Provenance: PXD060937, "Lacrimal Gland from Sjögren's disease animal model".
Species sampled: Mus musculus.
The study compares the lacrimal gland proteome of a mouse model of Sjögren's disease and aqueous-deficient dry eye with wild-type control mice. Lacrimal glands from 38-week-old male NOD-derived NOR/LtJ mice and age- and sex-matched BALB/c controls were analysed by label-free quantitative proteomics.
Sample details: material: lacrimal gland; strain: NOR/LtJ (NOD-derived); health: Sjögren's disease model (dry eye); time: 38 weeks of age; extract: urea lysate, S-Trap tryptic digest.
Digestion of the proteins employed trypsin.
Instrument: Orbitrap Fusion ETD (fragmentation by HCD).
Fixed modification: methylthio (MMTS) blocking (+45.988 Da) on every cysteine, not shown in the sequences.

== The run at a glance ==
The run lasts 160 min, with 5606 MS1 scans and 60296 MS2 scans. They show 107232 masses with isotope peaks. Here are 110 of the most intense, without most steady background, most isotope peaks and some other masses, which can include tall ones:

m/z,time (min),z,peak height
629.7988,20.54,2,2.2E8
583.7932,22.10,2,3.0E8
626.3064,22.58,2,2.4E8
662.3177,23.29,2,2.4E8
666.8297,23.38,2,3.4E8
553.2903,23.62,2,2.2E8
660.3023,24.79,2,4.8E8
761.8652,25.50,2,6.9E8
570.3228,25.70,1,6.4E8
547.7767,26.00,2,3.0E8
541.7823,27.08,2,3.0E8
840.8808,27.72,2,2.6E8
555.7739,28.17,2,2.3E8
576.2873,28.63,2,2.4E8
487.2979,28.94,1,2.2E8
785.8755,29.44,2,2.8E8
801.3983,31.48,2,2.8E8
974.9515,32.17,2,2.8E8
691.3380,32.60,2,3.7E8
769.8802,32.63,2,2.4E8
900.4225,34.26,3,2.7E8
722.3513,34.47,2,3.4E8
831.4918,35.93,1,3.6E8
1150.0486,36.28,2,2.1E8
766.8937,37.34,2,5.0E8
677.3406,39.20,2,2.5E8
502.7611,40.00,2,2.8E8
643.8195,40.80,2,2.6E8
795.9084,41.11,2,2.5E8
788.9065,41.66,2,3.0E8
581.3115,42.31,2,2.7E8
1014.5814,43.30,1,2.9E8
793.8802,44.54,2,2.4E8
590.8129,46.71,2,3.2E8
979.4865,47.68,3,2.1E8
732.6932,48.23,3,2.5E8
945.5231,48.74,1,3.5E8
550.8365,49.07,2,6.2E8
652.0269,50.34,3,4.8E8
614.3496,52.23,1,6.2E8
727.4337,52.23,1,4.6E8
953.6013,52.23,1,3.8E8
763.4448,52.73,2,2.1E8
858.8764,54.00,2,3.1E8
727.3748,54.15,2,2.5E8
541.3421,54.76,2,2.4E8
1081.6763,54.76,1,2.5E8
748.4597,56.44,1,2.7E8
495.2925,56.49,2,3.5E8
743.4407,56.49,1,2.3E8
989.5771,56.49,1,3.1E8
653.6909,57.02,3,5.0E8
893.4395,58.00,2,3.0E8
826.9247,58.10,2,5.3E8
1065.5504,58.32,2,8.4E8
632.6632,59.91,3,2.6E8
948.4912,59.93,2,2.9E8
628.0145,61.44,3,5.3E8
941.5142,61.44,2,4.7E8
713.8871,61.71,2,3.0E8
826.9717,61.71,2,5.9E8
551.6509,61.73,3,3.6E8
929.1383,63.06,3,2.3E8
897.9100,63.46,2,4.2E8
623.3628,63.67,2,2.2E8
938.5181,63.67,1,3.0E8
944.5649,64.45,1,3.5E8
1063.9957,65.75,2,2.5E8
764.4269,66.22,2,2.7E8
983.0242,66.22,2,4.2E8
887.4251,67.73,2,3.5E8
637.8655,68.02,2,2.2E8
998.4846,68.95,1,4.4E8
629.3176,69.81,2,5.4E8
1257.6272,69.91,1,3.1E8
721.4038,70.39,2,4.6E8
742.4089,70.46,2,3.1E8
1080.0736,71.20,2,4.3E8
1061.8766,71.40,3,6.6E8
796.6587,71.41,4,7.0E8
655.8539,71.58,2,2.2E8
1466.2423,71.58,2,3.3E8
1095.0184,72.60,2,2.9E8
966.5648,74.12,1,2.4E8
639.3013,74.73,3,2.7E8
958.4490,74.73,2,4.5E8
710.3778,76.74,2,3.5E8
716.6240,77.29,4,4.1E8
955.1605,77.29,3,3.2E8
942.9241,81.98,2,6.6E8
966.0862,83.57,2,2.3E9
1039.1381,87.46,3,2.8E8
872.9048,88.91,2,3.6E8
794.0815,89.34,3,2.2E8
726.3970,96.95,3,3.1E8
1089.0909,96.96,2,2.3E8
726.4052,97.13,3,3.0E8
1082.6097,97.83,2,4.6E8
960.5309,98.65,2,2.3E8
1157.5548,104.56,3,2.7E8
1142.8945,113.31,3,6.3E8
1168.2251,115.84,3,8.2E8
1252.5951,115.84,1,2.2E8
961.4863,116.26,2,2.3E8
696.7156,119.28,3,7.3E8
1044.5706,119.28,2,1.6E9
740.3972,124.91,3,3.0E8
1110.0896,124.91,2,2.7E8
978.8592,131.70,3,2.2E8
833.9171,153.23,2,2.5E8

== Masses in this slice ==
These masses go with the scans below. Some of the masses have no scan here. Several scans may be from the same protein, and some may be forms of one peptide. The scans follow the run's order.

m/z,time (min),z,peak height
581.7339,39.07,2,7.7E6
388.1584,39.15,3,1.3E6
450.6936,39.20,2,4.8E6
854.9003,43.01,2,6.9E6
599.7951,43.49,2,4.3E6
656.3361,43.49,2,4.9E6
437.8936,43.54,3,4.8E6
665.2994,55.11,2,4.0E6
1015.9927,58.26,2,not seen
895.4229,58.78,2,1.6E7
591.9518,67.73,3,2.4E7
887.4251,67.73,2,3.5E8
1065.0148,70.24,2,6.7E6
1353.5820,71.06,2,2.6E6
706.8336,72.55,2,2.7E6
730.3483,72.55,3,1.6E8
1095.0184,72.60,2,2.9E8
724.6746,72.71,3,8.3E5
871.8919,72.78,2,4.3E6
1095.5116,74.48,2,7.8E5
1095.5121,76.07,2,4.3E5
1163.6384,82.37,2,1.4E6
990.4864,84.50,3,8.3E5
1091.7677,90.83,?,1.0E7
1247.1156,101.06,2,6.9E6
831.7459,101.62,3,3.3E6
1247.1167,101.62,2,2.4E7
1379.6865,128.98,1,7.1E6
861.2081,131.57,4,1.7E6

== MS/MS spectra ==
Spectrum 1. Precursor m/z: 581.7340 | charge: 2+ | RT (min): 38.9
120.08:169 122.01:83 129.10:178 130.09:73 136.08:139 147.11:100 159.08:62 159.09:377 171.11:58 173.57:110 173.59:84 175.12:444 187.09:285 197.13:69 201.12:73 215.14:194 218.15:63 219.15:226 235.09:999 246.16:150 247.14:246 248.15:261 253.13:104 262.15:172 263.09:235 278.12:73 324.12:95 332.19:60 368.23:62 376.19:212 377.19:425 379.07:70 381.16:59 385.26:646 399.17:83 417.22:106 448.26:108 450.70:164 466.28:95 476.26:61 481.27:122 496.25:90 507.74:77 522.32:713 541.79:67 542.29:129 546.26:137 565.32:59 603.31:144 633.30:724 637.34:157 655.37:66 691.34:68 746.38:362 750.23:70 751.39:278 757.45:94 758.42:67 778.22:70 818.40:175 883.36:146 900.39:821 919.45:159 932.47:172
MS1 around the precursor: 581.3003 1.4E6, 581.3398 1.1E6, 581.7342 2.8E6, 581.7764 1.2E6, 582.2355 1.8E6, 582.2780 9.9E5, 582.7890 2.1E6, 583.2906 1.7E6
Fragment matches: 175.12 is y1 +R; 385.26 is y3 +PI; 522.32 is y4 +H; 637.34 is y5 +D; 751.39 is y6 +N; 900.39 is y7 +C; 450.70 is y7^2; 263.09 is b2 +CL; 778.22 is b6; 368.23 is y3-17; 883.36 is y7-17; 122.01 is a1; 235.09 is a2; 379.07 is int(CND)
Peptide candidates:
1. CLCNDHPIR (prob. 0.99)
Protein: Prolactin-inducible protein homolog (Pip, P02816)

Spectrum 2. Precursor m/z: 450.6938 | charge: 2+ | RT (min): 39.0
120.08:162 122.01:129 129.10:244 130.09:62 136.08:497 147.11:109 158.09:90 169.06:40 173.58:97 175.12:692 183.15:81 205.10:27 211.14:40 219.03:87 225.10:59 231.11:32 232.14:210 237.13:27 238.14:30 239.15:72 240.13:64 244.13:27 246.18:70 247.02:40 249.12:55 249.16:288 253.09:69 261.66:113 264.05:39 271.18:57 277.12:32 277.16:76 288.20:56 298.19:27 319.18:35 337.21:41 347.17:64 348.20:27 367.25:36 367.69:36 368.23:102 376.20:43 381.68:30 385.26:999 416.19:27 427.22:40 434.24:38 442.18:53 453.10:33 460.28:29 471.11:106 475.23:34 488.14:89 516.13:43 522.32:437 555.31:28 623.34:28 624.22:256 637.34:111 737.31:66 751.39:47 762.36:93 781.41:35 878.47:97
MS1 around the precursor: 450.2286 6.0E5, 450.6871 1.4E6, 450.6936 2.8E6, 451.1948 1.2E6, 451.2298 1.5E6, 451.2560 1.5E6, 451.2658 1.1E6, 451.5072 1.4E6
Relative to scan 1, this peptide measures about 262.08 Da lighter. Shared peaks include that scan's y1, y3, y4, y5 and y6. Shifted by that mass: that scan's b6 to 516.13 (b4 here).
Fragment matches: 175.12 is y1 +R; 288.20 is y2 +I; 385.26 is y3 +P; 522.32 is y4 +H; 261.66 is y4^2; 637.34 is y5 +D; 319.18 is y5^2; 751.39 is y6 +N; 376.20 is y6^2; 264.05 is b2 +CN; 516.13 is b4 +DH; 158.09 is y1-17; 271.18 is y2-17; 367.25 is y3-18; 368.23 is y3-17; 367.69 is y6-17^2; 247.02 is b2-17; 122.01 is a1; 488.14 is a4; 442.18 is precursor-17^2; 183.15 is int(PI-28); 211.14 is int(PI); 225.10 is int(DH-28); 253.09 is int(DH)
Peptide candidates:
1. CNDHPIR (prob. 0.99)
Protein: Prolactin-inducible protein homolog (Pip, P02816)

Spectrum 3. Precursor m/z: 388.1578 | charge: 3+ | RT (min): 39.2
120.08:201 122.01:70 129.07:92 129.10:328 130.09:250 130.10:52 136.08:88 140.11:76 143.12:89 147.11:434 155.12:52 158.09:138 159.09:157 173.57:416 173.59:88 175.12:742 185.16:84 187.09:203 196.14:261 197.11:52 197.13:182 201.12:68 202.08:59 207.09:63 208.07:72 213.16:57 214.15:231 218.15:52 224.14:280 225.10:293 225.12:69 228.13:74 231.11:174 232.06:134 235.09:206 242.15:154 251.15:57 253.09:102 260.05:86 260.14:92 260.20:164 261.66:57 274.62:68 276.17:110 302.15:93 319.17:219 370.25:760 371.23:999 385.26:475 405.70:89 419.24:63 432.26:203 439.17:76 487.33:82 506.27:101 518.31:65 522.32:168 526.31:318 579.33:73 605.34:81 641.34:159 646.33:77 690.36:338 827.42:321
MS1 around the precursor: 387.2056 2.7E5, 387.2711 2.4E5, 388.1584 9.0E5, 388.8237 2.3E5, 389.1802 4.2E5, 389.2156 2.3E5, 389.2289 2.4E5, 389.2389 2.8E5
The same neutral mass as scan 1, at another charge and at about the same time. Recurring here: scan 1's y1, y3 and y4.
Fragment matches: 175.12 is y1 +R; 385.26 is y3 +PI; 522.32 is y4 +H; 261.66 is y4^2; 319.17 is y5^2 +D; 158.09 is y1-17; 122.01 is a1; 235.09 is a2
Peptide candidates:
1. CLCNDHPIR (prob. 0.95)
Protein: Prolactin-inducible protein homolog (Pip, P02816)

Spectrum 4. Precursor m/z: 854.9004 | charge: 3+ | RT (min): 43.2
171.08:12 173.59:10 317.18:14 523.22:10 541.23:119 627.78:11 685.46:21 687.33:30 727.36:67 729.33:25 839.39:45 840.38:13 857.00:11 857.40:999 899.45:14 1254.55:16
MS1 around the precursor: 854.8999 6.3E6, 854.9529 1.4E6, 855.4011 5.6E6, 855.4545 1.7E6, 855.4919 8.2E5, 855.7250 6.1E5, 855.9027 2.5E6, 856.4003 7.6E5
Fragment matches: no assignments
Peptide candidates: not identified

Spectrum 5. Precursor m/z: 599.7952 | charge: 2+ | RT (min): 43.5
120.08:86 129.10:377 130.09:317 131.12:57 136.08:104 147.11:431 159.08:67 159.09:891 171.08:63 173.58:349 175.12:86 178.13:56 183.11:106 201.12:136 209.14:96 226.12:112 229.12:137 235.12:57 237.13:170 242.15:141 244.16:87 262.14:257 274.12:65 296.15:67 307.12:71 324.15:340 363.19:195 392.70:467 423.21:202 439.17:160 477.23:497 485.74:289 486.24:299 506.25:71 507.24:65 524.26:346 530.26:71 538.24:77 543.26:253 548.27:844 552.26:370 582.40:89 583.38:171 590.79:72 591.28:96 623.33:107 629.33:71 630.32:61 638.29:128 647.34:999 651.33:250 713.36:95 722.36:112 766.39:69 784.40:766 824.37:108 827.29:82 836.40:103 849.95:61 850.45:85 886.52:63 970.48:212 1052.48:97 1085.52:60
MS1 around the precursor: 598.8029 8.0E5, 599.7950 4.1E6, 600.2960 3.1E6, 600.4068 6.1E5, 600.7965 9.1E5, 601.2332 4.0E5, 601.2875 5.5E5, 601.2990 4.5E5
Fragment matches: 147.11 is y1 +K; 262.14 is y2 +D; 363.19 is y3 +T; 477.23 is y4 +N; 548.27 is y5 +A; 647.34 is y6 +V; 784.40 is y7 +H; 392.70 is y7^2; 970.48 is y8 +W; 485.74 is y8^2; 543.26 is y9^2 +D; 229.12 is b2 +LD; 552.26 is b4 +WH; 651.33 is b5 +V; 722.36 is b6 +A; 836.40 is b7 +N; 1052.48 is b9 +TD; 129.10 is y1-18; 130.09 is y1-17; 530.26 is y5-18; 629.33 is y6-18; 766.39 is y7-18; 201.12 is a2; 524.26 is a4; 623.33 is a5; 590.79 is precursor-18^2; 591.28 is precursor-17^2; 209.14 is int(HV-28); 237.13 is int(HV); 296.15 is int(WH-28); 324.15 is int(WH); 423.21 is int(WHV); 439.17 is int(DWH); 538.24 is int(DWHV); 159.09 is imm W; 486.24 is y8^2 iso1
Peptide candidates:
1. LDWHVANTDK (prob. 0.99)
Protein: Transaldolase (Taldo1, Q93092)

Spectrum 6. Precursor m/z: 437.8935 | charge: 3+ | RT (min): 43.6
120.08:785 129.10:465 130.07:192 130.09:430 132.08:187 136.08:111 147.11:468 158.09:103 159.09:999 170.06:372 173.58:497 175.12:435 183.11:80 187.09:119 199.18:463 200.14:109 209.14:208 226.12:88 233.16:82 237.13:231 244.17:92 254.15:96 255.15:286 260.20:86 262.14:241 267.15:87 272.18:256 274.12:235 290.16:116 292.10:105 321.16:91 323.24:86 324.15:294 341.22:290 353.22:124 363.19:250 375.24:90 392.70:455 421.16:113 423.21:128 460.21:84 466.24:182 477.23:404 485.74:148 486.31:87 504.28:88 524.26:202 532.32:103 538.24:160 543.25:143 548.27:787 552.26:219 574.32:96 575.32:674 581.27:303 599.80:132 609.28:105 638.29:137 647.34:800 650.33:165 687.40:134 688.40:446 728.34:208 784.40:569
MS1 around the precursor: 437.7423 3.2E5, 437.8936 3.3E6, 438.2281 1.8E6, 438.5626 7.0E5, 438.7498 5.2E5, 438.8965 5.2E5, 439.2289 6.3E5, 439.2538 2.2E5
Relative to scan 5, the neutral mass is about 113.08 Da heavier. Recurring here: scan 5's y3, y4, y5, y6, y7, y7^2, y8^2 and y9^2.
Fragment matches: 147.11 is y1 +K; 262.14 is y2 +D; 363.19 is y3 +T; 477.23 is y4 +N; 548.27 is y5 +A; 647.34 is y6 +V; 784.40 is y7 +H; 392.70 is y7^2; 485.74 is y8^2 +W; 543.25 is y9^2 +D; 599.80 is y10^2 +L; 129.10 is y1-18; 130.09 is y1-17; 173.58 is y3-17^2; 460.21 is y4-17; 466.24 is b8-18^2; 199.18 is a2; 209.14 is int(HV-28); 237.13 is int(HV); 324.15 is int(WH); 423.21 is int(WHV); 538.24 is int(DWHV); 552.26 is int(LDWH); 159.09 is imm W
Peptide candidates:
1. ILDWHVANTDK (prob. 0.99)
Protein: Transaldolase (Taldo1, Q93092)

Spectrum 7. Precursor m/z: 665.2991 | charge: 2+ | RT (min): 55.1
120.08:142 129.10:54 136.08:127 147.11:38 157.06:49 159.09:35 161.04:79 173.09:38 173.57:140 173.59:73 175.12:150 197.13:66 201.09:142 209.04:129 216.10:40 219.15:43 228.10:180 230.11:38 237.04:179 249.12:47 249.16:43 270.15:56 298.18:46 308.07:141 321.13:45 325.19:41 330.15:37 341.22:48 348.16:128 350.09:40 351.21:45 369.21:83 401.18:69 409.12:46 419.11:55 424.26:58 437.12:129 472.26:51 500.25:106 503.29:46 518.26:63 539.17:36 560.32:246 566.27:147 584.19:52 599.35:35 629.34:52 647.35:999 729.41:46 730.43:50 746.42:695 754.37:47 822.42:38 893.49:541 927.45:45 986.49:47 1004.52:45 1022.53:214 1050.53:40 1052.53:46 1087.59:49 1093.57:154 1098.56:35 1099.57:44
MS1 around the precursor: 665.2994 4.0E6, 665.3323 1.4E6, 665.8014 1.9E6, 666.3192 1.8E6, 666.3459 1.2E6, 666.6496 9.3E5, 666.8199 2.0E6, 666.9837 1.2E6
Fragment matches: 175.12 is y1 +R; 503.29 is y4 +SQL; 560.32 is y5 +G; 647.35 is y6 +S; 746.42 is y7 +V; 893.49 is y8 +F; 1022.53 is y9 +E; 1093.57 is y10 +A; 237.04 is b2 +SC; 308.07 is b3 +A; 437.12 is b4 +E; 584.19 is b5 +F; 629.34 is y6-18; 1004.52 is y9-18; 419.11 is b4-18; 209.04 is a2; 409.12 is a4; 173.09 is int(AE-28); 201.09 is int(AE); 216.10 is int(SQ); 330.15 is int(AEF-18); 348.16 is int(AEF); 350.09 is int(CAE); 120.08 is imm F
Peptide candidates:
1. SCAEFVSGSQLR (prob. 0.99)
Protein: ATP synthase peripheral stalk subunit d, mitochondrial (Atp5pd, Q9DCX2)

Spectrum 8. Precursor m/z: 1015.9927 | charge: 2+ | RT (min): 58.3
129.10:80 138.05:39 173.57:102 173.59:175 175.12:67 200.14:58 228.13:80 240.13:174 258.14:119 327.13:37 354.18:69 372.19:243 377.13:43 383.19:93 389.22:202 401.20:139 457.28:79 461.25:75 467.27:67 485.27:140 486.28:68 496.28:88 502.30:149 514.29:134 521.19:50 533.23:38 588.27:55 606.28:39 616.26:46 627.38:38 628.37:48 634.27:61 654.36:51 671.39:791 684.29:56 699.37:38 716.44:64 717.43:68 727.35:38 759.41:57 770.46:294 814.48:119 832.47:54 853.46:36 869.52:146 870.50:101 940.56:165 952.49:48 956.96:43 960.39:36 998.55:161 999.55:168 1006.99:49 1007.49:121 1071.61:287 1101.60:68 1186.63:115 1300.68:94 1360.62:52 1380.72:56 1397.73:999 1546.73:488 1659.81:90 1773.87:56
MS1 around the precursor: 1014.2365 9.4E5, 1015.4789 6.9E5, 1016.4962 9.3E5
Fragment matches: 175.12 is y1 +R; 461.25 is y4 +TAN; 671.39 is y6 +PI; 770.46 is y7 +V; 869.52 is y8 +V; 940.56 is y9 +A; 1071.61 is y10 +M; 1186.63 is y11 +D; 1300.68 is y12 +N; 1397.73 is y13 +P; 699.37 is y13^2; 1546.73 is y14 +C; 1659.81 is y15 +I; 1773.87 is y16 +N; 258.14 is b2 +EK; 372.19 is b3 +N; 485.27 is b4 +I; 634.27 is b5 +C; 960.39 is b8 +PND; 1360.62 is b12; 654.36 is y6-17; 1380.72 is y13-17; 240.13 is b2-18; 354.18 is b3-18; 467.27 is b4-18; 616.26 is b5-18; 457.28 is a4; 606.28 is a5; 1006.99 is precursor-18^2; 1007.49 is precursor-17^2; 200.14 is int(NI-28); 228.13 is int(NI); 327.13 is int(PND); 377.13 is int(NIC)
Peptide candidates:
1. EKNICPNDMAVVPITANR (prob. 0.99)
Protein: Prolactin-inducible protein homolog (Pip, P02816)

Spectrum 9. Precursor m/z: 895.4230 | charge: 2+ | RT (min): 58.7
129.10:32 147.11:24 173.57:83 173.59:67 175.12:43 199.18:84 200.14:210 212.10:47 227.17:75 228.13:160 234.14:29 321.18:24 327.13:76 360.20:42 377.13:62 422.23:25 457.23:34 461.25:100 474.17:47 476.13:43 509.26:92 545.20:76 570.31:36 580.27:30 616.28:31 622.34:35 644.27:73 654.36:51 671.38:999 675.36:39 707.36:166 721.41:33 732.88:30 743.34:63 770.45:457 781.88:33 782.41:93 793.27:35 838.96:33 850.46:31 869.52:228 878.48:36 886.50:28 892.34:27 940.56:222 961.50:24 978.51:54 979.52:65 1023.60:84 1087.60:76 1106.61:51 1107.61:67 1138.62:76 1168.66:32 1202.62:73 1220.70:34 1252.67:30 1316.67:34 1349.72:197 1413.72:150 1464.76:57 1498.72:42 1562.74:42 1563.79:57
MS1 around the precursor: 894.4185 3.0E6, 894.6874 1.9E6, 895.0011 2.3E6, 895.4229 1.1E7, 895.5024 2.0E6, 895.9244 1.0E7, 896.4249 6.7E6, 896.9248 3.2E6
Compared with scan 8, the neutral mass is about 241.14 Da lighter. Recurring here: scan 8's y1, y4, y6, y7, y8 and y9.
Fragment matches: 175.12 is y1 +R; 360.20 is y3 +AN; 461.25 is y4 +T; 671.38 is y6 +PI; 770.45 is y7 +V; 869.52 is y8 +V; 940.56 is y9 +A; 1087.60 is y10 +M(ox); 1202.62 is y11 +D; 1316.67 is y12 +N; 1413.72 is y13 +P; 707.36 is y13^2; 228.13 is b2 +NI; 377.13 is b3 +C; 654.36 is y6-17; 1023.60 is y10-64; 1138.62 is y11-64; 1252.67 is y12-64; 1349.72 is y13-64; 675.36 is y13-64^2; 1498.72 is y14-64; 200.14 is a2; 212.10 is int(PN); 327.13 is int(PND); 474.17 is int(PNDM(ox)); 476.13 is int(CPND); 545.20 is int(PNDM(ox)A); 644.27 is int(PNDM(ox)AV)
Peptide candidates:
1. NICPNDM(ox)AVVPITANR (prob. 0.99)
Protein: Prolactin-inducible protein homolog (Pip, P02816)
Probable co-eluting peptide: IIVDELKQEVISTSSK (2+), giving 147.11 is y1; 227.17 is b2; 234.14 is y2; 321.18 is y3; 422.23 is y4; 509.26 is y5; 570.31 is b5; 622.34 is y6; 721.41 is y7; 850.46 is y8; 978.51 is y9; 1106.61 is y10

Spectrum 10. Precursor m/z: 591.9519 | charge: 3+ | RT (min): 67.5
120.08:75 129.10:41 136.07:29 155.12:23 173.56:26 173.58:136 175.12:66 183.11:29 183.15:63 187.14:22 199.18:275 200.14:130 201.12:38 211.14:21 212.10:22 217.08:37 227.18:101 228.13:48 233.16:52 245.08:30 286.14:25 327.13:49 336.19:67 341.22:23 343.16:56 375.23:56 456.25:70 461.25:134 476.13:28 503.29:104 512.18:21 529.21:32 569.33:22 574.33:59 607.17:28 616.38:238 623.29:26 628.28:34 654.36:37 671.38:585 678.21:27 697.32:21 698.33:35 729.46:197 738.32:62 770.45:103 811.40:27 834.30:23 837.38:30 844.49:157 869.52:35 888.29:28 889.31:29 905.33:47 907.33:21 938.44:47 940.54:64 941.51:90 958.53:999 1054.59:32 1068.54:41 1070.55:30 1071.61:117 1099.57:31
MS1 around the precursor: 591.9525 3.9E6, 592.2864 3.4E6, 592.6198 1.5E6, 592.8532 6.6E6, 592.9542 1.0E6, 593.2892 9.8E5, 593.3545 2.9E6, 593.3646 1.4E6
Against scan 9, the neutral mass is about 16.00 Da lighter. Shared peaks include that scan's b2, y1, y4, y6, y7 and y8. Shifted by that mass: scan 9's y10 to 1071.61.
Fragment matches: 175.12 is y1 +R; 461.25 is y4 +TAN; 574.33 is y5 +I; 671.38 is y6 +P; 336.19 is y6^2; 770.45 is y7 +V; 869.52 is y8 +V; 1071.61 is y10 +MA; 228.13 is b2 +NI; 834.30 is b7; 905.33 is b8 +A; 654.36 is y6-17; 1054.59 is y10-17; 888.29 is b8-17; 200.14 is a2; 327.13 is int(PND); 476.13 is int(CPND); 529.21 is int(PNDMA); 628.28 is int(PNDMAV)
Peptide candidates:
1. NICPNDMAVVPITANR (prob. 0.99)
Protein: Prolactin-inducible protein homolog (Pip, P02816)
Probable co-eluting peptide: IINDLLQSLR (2+), giving 227.18 is b2; 341.22 is b3; 375.23 is y3; 456.25 is b4; 503.29 is y4; 569.33 is b5; 616.38 is y5; 729.46 is y6; 844.49 is y7; 958.53 is y8

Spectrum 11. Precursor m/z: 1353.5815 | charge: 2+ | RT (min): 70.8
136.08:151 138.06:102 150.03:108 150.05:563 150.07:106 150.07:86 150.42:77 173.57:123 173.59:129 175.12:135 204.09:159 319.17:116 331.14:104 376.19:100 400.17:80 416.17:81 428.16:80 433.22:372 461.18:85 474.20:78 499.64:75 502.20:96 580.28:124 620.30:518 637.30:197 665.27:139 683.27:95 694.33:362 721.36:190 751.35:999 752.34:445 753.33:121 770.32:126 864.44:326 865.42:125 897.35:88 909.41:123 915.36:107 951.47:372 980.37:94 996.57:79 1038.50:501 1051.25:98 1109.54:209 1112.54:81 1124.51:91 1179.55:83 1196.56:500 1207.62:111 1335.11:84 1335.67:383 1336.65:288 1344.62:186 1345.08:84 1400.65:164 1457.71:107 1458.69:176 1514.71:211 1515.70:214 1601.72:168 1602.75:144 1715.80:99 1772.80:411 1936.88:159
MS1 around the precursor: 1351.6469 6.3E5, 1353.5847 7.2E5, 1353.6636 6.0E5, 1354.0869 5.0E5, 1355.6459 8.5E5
Fragment matches: no assignments
Peptide candidates: no confident match
Seems to contain ions of: GGGGSFGYSYGGGSGGGFSASSLGGGFGGGSR (2+), giving 175.12 is y1; 319.17 is y3; 376.19 is y4; 433.22 is y5; 580.28 is y6; 637.30 is y7; 694.33 is y8; 751.35 is y9; 864.44 is y10; 951.47 is y11; 1038.50 is y12; 1109.54 is y13; 1196.56 is y14; 1400.65 is y16; 1601.72 is y19; 1772.80 is y22

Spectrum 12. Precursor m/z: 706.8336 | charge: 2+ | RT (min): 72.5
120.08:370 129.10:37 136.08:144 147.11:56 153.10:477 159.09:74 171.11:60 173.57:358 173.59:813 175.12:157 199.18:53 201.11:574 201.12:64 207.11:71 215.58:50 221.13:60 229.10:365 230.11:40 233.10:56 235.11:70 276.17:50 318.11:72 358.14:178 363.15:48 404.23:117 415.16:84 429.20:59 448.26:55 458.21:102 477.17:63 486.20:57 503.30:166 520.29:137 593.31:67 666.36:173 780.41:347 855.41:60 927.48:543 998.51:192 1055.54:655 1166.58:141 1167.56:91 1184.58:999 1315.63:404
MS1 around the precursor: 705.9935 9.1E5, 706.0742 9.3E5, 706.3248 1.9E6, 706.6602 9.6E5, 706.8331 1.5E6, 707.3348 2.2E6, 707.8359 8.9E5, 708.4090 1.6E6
Fragment matches: 175.12 is y1 +R; 276.17 is y2 +T; 404.23 is y3 +Q; 503.30 is y4 +V; 666.36 is y5 +Y; 780.41 is y6 +N; 927.48 is y7 +F; 998.51 is y8 +A; 1055.54 is y9 +G; 1184.58 is y10 +E; 1315.63 is y11 +M; 229.10 is b2 +PM; 358.14 is b3 +E; 415.16 is b4 +G; 486.20 is b5 +A; 1166.58 is y10-18; 1167.56 is y10-17; 201.11 is a2; 458.21 is a5; 318.11 is int(MEG); 120.08 is imm F; 136.08 is imm Y
Peptide candidates:
1. PMEGAFNYVQTR (prob. 0.99)
Protein: Prolactin-inducible protein homolog (Pip, P02816)

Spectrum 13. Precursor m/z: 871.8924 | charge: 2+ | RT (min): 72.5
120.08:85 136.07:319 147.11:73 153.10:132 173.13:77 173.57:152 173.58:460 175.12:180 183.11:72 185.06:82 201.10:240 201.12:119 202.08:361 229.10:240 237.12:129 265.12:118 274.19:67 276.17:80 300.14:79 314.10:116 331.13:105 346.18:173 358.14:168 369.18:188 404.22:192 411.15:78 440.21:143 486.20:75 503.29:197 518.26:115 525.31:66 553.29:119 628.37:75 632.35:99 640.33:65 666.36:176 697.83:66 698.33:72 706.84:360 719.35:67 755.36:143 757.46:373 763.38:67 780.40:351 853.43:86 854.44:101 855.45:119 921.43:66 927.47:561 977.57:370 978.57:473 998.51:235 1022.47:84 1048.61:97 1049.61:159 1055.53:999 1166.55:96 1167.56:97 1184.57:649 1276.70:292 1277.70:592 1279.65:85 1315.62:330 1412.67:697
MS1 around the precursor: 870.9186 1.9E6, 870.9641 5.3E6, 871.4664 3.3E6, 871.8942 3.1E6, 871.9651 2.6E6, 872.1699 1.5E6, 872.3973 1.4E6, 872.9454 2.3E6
Relative to scan 12, the neutral mass is about 330.12 Da heavier. The peaks in common include scan 12's y4, y5, y6, y7, y8, y9, y10 and y11.
Fragment matches: 175.12 is y1 +R; 276.17 is y2 +T; 404.22 is y3 +Q; 503.29 is y4 +V; 666.36 is y5 +Y; 780.40 is y6 +N; 927.47 is y7 +F; 998.51 is y8 +A; 1055.53 is y9 +G; 1184.57 is y10 +E; 1315.62 is y11 +M; 1412.67 is y12 +P; 706.84 is y12^2; 202.08 is b2 +SN; 331.13 is b3 +E; 763.38 is y6-17; 1166.55 is y10-18; 1167.56 is y10-17; 697.83 is y12-18^2; 185.06 is b2-17; 314.10 is b3-17; 411.15 is b4-17; 201.10 is int(PM-28); 229.10 is int(PM); 358.14 is int(EPM); 486.20 is int(PMEGA); 120.08 is imm F; 136.07 is imm Y; 698.33 is y12-18^2 iso1
Peptide candidates:
1. SNEPMEGAFNYVQTR (prob. 0.99)
Protein: Prolactin-inducible protein homolog (Pip, P02816)

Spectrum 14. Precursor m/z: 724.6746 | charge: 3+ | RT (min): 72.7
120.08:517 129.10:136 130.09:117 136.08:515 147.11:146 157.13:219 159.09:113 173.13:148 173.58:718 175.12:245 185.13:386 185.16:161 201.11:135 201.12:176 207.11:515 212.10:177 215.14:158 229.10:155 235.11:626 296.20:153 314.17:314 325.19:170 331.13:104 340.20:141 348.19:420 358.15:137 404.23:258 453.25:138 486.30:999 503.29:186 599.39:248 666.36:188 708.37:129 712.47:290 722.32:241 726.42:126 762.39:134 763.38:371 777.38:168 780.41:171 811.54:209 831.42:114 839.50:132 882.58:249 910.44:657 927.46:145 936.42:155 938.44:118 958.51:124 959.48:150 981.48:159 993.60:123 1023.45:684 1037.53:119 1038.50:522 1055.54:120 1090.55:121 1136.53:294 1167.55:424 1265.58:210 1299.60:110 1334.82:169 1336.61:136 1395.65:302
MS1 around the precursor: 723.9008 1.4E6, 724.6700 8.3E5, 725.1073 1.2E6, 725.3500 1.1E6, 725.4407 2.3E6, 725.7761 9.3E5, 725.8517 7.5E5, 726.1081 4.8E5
Fragment matches: no assignments
Peptide candidates: unidentified

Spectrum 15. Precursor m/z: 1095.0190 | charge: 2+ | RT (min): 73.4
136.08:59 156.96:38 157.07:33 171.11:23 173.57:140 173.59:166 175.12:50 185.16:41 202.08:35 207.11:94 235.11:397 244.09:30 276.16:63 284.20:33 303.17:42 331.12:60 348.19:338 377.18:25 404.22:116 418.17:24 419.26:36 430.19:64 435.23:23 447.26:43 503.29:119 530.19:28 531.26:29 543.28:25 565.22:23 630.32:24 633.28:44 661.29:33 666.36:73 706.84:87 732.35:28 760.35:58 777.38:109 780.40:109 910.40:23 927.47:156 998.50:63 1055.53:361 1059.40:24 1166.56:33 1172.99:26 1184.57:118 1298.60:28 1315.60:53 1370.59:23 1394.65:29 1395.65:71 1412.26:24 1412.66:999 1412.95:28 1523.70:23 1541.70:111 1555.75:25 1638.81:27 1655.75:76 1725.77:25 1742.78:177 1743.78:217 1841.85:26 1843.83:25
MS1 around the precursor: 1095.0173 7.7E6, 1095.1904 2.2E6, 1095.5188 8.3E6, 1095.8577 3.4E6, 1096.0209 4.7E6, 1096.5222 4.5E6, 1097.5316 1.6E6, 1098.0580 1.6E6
Compared with scan 13, this peptide measures about 446.25 Da heavier. Recurring here: that scan's y6, y7, y8, y9, y10, y11, y12 and y12^2. Shifted by that mass: that scan's b3 to 777.38 (b7 here).
Fragment matches: 175.12 is y1 +R; 276.16 is y2 +T; 404.22 is y3 +Q; 503.29 is y4 +V; 666.36 is y5 +Y; 780.40 is y6 +N; 927.47 is y7 +F; 998.50 is y8 +A; 1055.53 is y9 +G; 1184.57 is y10 +E; 1315.60 is y11 +M; 1412.66 is y12 +P; 706.84 is y12^2; 1541.70 is y13 +E; 1655.75 is y14 +N; 1742.78 is y15 +S; 1841.85 is y16 +V; 235.11 is b2 +AY; 348.19 is b3 +L; 447.26 is b4 +V; 777.38 is b7 +SNE; 1523.70 is b14; 1166.56 is y10-18; 1394.65 is y12-18; 1395.65 is y12-17; 1725.77 is y15-17; 630.32 is b6-18; 760.35 is b7-17; 207.11 is a2; 419.26 is a4; 202.08 is int(SN); 244.09 is int(NE); 331.12 is int(SNE); 430.19 is int(VSNE); 136.08 is imm Y; 1743.78 is y15 iso1
Peptide candidates:
1. AYLVSNEPMEGAFNYVQTR (prob. 0.99)
Protein: Prolactin-inducible protein homolog (Pip, P02816)

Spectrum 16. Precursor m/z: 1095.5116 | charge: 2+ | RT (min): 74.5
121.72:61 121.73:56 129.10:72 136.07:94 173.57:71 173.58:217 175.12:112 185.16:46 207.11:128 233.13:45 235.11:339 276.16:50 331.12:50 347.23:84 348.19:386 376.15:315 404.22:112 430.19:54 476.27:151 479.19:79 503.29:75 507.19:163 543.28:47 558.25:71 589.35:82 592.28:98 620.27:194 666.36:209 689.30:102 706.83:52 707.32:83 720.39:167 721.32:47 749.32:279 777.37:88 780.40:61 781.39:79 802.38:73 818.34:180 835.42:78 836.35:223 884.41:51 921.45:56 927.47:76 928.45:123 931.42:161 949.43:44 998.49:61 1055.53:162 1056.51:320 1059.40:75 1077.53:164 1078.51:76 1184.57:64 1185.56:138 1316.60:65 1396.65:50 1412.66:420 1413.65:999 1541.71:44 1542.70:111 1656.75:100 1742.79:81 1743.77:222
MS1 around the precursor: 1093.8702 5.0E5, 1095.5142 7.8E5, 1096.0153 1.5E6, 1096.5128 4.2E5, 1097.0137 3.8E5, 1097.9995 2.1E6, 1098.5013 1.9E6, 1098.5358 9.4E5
Compared with scan 15, this peptide measures about 0.99 Da heavier. Shared peaks include that scan's b2, b3, b7, y1, y2, y3, y4 and y5. Moved by the same mass: that scan's y6 to 781.39, y7 to 928.45, y9 to 1056.51, y10 to 1185.56, y11 to 1316.60.
Fragment matches: 175.12 is y1 +R; 276.16 is y2 +T; 404.22 is y3 +Q; 503.29 is y4 +V; 666.36 is y5 +Y; 781.39 is y6 +N(deam); 928.45 is y7 +F; 1056.51 is y9 +GA; 1185.56 is y10 +E; 1316.60 is y11 +M; 1413.65 is y12 +P; 707.32 is y12^2; 1542.70 is y13 +E; 1656.75 is y14 +N; 1743.77 is y15 +S; 235.11 is b2 +AY; 348.19 is b3 +L; 777.37 is b7; 207.11 is a2; 331.12 is int(SNE); 430.19 is int(VSNE); 136.07 is imm Y
Peptide candidates:
1. AYLVSNEPMEGAFN(deam)YVQTR (prob. 0.90)
Protein: Prolactin-inducible protein homolog (Pip, P02816)

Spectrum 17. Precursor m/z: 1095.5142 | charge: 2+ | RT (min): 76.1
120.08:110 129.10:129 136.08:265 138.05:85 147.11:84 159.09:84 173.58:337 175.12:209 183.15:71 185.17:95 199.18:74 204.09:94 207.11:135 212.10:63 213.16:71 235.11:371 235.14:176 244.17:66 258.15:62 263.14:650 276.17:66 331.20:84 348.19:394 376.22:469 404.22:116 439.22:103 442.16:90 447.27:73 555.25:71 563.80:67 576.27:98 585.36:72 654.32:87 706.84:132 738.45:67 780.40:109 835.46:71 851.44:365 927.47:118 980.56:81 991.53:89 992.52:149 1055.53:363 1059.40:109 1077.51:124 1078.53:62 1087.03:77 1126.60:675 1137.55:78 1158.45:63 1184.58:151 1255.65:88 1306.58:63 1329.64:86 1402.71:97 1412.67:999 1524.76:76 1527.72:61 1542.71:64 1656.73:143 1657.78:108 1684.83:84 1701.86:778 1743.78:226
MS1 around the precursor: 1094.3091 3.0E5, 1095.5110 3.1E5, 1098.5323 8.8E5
The same precursor as scan 16, but 2 min later. A modification may sit on another residue here, which would move the fragments between the two sites. The peaks in common include that scan's b2, b3, y1, y2, y3, y14 and y15.
Fragment matches: 175.12 is y1 +R; 276.17 is y2 +T; 404.22 is y3 +Q; 780.40 is y6 +NYV; 927.47 is y7 +F; 1055.53 is y9 +GA; 1184.58 is y10 +E; 1412.67 is y12 +PM; 706.84 is y12^2; 1656.73 is y14 +N(deam)E; 1743.78 is y15 +S; 235.11 is b2 +AY; 348.19 is b3 +L; 207.11 is a2; 376.22 is int(YLV); 120.08 is imm F; 136.08 is imm Y
Peptide candidates:
1. AYLVSN(deam)EPMEGAFNYVQTR (prob. 0.95)
Protein: Prolactin-inducible protein homolog (Pip, P02816)

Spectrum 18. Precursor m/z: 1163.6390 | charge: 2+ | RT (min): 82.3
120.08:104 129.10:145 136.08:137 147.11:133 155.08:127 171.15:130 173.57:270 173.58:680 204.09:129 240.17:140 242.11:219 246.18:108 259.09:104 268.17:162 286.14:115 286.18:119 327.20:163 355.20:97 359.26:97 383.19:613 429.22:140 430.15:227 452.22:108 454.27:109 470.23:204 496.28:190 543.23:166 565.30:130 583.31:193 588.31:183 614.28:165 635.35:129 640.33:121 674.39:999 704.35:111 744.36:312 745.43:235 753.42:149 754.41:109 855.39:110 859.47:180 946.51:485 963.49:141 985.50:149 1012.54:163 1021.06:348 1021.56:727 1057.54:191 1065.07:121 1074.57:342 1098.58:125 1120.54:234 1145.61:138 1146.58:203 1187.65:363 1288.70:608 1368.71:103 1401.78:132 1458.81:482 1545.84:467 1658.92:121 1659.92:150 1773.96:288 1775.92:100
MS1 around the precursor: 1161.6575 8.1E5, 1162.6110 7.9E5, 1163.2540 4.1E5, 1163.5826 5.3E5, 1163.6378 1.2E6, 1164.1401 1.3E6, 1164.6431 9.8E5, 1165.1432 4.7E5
Fragment matches: 147.11 is y1 +K; 246.18 is y2 +V; 359.26 is y3 +L; 674.39 is y6 +PSM; 745.43 is y7 +A; 859.47 is y8 +N; 946.51 is y9 +S; 1074.57 is y10 +Q; 1187.65 is y11 +L; 1288.70 is y12 +T; 1401.78 is y13 +L; 1458.81 is y14 +G; 1545.84 is y15 +S; 1658.92 is y16 +L; 1773.96 is y17 +D; 1021.06 is y20^2 +PGI; 286.18 is b3 +VVS; 129.10 is y1-18; 1057.54 is y10-17; 1012.54 is y20-17^2; 268.17 is b3-18; 171.15 is a2; 155.08 is int(PG); 242.11 is int(SPG); 286.14 is int(GID); 355.20 is int(SPGI); 383.19 is int(PGID); 429.22 is int(PSML); 496.28 is int(PGIDL); 583.31 is int(PGIDLS); 1021.56 is y20^2 iso1; 1659.92 is y16 iso1
Peptide candidates:
1. VVSPGIDLSGLTLQSNAPSMLVK (prob. 0.99)
Protein: Mothers against decapentaplegic homolog 4 (Smad4, P97471)

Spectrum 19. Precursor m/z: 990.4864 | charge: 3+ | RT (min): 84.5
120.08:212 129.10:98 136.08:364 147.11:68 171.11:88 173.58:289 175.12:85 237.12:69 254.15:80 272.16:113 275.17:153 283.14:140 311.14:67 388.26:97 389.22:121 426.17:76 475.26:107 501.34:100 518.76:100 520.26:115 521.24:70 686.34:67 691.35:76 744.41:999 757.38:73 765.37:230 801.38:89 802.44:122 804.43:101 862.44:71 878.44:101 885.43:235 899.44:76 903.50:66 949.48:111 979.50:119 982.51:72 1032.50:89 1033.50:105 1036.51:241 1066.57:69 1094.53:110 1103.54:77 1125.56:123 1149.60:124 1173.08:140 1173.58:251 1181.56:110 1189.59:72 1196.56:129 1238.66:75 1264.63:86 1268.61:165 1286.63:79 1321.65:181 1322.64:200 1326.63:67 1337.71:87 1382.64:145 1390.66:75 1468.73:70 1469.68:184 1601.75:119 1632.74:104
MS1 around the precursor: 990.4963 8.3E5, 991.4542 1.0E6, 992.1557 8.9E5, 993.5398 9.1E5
Fragment matches: 147.11 is y1 +K; 275.17 is y3 +GA; 388.26 is y4 +L; 501.34 is y5 +L; 765.37 is y7 +CD; 878.44 is y8 +I; 979.50 is y9 +T; 1094.53 is y10 +D; 1181.56 is y11 +S; 1268.61 is y12 +S; 1382.64 is y14 +GG; 1469.68 is y15 +S; 1632.74 is y16 +Y; 171.11 is b2 +IG; 272.16 is b3 +T; 1125.56 is b11; 1238.66 is b12 +I; 1337.71 is b13 +V; 129.10 is y1-18; 254.15 is b3-18; 136.08 is imm Y
Peptide candidates:
1. IGTYTGPLQHGIVYSGGSSDTICDLLGAK (prob. 0.99)
Protein: Cytosolic purine 5'-nucleotidase (Nt5c2, Q3V1L4)

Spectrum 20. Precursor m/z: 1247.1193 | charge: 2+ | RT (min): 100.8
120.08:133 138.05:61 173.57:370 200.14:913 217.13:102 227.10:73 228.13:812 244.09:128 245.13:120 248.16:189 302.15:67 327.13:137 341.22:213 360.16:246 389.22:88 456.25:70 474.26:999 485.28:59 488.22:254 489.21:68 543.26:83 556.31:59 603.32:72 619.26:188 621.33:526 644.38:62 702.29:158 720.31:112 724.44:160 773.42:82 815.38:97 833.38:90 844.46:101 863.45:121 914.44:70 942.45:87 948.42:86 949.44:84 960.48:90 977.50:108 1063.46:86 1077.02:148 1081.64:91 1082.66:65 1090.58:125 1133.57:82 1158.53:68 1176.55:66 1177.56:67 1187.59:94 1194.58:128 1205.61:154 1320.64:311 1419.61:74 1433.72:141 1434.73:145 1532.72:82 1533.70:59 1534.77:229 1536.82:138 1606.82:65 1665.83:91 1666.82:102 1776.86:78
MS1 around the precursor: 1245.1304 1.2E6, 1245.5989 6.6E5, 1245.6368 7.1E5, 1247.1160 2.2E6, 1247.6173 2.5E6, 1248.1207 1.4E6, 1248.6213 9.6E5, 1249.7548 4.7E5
Fragment matches: 248.16 is y2 +TK; 474.26 is y4 +PE; 621.33 is y5 +F; 863.45 is y7 +EI; 977.50 is y8 +N; 1090.58 is y9 +L; 1205.61 is y10 +D; 1320.64 is y11 +D; 1433.72 is y12 +I; 1534.77 is y13 +T; 1077.02 is y18^2; 1133.57 is y19^2 +I; 228.13 is b2 +NI; 341.22 is b3 +I; 456.25 is y4-18; 603.32 is y5-18; 1187.59 is y10-18; 1776.86 is y15-17; 942.45 is b8-17; 200.14 is a2; 217.13 is int(PF-28); 227.10 is int(PE); 244.09 is int(DQ); 245.13 is int(PF); 360.16 is int(PFD); 488.22 is int(PFDQ); 619.26 is int(PFDQM); 720.31 is int(PFDQMT); 120.08 is imm F; 1434.73 is y12 iso1
Peptide candidates:
1. NIIPFDQMTIDDLNEIFPETK (prob. 0.99)
Protein: ATP synthase peripheral stalk subunit d, mitochondrial (Atp5pd, Q9DCX2)

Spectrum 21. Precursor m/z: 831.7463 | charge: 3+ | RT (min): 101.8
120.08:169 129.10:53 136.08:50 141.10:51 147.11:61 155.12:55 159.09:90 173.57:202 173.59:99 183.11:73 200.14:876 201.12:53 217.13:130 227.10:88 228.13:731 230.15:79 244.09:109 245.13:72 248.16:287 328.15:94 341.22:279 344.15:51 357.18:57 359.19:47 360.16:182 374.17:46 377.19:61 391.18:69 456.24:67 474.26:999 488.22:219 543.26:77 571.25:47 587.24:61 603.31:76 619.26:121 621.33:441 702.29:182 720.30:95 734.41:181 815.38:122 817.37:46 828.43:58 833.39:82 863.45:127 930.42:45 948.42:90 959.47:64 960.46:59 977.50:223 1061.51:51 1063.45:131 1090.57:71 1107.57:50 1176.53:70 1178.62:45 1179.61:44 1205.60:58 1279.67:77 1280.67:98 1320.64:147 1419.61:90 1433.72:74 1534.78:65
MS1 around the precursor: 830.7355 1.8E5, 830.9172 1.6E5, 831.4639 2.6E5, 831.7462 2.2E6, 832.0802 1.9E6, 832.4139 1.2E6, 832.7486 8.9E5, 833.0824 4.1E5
The same neutral mass as scan 20, at another charge. Recurring here: that scan's y5, y7, y8, y9, y10, y11, y12 and y13.
Fragment matches: 147.11 is y1 +K; 248.16 is y2 +T; 474.26 is y4 +PE; 621.33 is y5 +F; 734.41 is y6 +I; 863.45 is y7 +E; 977.50 is y8 +N; 1090.57 is y9 +L; 1205.60 is y10 +D; 603.31 is y10^2; 1320.64 is y11 +D; 1433.72 is y12 +I; 1534.78 is y13 +T; 228.13 is b2 +NI; 341.22 is b3 +I; 828.43 is b7; 959.47 is b8 +M; 129.10 is y1-18; 230.15 is y2-18; 359.19 is y3-18; 456.24 is y4-18; 960.46 is y8-17; 200.14 is a2; 217.13 is int(PF-28); 227.10 is int(PE); 244.09 is int(DQ); 245.13 is int(PF); 328.15 is int(PET); 344.15 is int(IDD); 357.18 is int(LNE); 360.16 is int(PFD); 488.22 is int(PFDQ); 619.26 is int(PFDQM); 720.30 is int(PFDQMT); 120.08 is imm F
Peptide candidates:
1. NIIPFDQMTIDDLNEIFPETK (prob. 0.99)
Protein: ATP synthase peripheral stalk subunit d, mitochondrial (Atp5pd, Q9DCX2)

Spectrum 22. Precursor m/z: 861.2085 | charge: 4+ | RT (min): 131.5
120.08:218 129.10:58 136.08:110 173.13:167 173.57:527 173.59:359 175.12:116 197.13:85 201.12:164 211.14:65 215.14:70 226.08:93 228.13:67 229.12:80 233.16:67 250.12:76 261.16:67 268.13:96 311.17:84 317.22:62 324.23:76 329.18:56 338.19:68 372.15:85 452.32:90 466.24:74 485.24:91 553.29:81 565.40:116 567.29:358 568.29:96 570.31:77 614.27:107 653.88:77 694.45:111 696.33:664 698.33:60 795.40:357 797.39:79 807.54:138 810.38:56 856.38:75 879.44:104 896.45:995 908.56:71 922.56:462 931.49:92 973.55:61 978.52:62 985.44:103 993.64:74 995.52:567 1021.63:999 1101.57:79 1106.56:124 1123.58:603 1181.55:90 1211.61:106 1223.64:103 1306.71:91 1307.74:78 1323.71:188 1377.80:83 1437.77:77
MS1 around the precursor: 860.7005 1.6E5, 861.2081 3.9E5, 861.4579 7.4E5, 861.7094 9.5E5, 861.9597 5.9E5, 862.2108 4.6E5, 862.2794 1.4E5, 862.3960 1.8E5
Fragment matches: 175.12 is y1 +R; 338.19 is y2 +Y; 466.24 is y3 +Q; 567.29 is y4 +T; 696.33 is y5 +E; 795.40 is y6 +V; 896.45 is y7 +T; 995.52 is y8 +V; 1123.58 is y9 +Q; 1323.71 is y11 +TV; 452.32 is b4; 565.40 is b5 +I; 694.45 is b6 +E; 807.54 is b7 +I; 922.56 is b8 +D; 1021.63 is b9 +V; 653.88 is b12^2 +PST; 1377.80 is b13 +A; 1106.56 is y9-17; 553.29 is y9-18^2; 993.64 is a9; 173.13 is int(TV-28); 197.13 is int(VP); 201.12 is int(TV); 211.14 is int(PL); 215.14 is int(IT); 228.13 is int(VQ); 229.12 is int(ID); 311.17 is int(TVQ-18); 324.23 is int(PLL); 329.18 is int(TVQ); 372.15 is int(QEN); 136.08 is imm Y
Peptide candidates:
1. KPLLIEIDVPSTAQENQEITVQVTVETQYR (prob. 0.99)
Protein: Prolactin-inducible protein homolog (Pip, P02816)

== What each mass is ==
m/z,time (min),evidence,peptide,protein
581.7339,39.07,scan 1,CLCNDHPIR,Pip
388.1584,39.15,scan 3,CLCNDHPIR,Pip
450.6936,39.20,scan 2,CNDHPIR,Pip
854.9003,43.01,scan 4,not assigned,-
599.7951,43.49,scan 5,LDWHVANTDK,Taldo1
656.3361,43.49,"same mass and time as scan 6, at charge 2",ILDWHVANTDK,Taldo1
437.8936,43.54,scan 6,ILDWHVANTDK,Taldo1
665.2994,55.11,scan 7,SCAEFVSGSQLR,Atp5pd
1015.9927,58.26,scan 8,EKNICPNDMAVVPITANR,Pip
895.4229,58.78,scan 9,NICPNDM(ox)AVVPITANR,Pip
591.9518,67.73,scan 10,NICPNDMAVVPITANR,Pip
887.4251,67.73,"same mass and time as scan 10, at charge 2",NICPNDMAVVPITANR,Pip
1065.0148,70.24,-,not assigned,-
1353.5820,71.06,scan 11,not assigned,-
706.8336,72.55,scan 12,PMEGAFNYVQTR,Pip
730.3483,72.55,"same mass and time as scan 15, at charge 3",AYLVSNEPMEGAFNYVQTR,Pip
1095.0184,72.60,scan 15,AYLVSNEPMEGAFNYVQTR,Pip
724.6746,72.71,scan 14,not assigned,-
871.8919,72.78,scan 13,SNEPMEGAFNYVQTR,Pip
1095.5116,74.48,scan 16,AYLVSNEPMEGAFN(deam)YVQTR,Pip
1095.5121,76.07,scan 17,AYLVSN(deam)EPMEGAFNYVQTR,Pip
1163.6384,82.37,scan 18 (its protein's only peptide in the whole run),VVSPGIDLSGLTLQSNAPSMLVK,Smad4 (rests on one peptide)
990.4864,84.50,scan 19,IGTYTGPLQHGIVYSGGSSDTICDLLGAK,Nt5c2
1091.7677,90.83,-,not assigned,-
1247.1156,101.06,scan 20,NIIPFDQMTIDDLNEIFPETK,Atp5pd
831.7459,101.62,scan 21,NIIPFDQMTIDDLNEIFPETK,Atp5pd
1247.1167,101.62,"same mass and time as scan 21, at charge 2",NIIPFDQMTIDDLNEIFPETK,Atp5pd
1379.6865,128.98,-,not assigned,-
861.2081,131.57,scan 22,KPLLIEIDVPSTAQENQEITVQVTVETQYR,Pip

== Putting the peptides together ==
- Scans 1, 2, 3, 8, 9, 10, 12, 13, 15, 16, 17 and 22: 8 peptides of Prolactin-inducible protein homolog (Pip, P02816). These scans cover residues 34-63, 70-97 and 119-136 of its 146 residues.
- Scans 5 and 6: 2 peptides of Transaldolase (Taldo1, Q93092). These scans cover residues 193-203 of its 337 residues.
- Scans 7, 20 and 21: 2 peptides of ATP synthase peripheral stalk subunit d, mitochondrial (Atp5pd, Q9DCX2). These scans cover residues 100-111 and 124-144 of its 161 residues.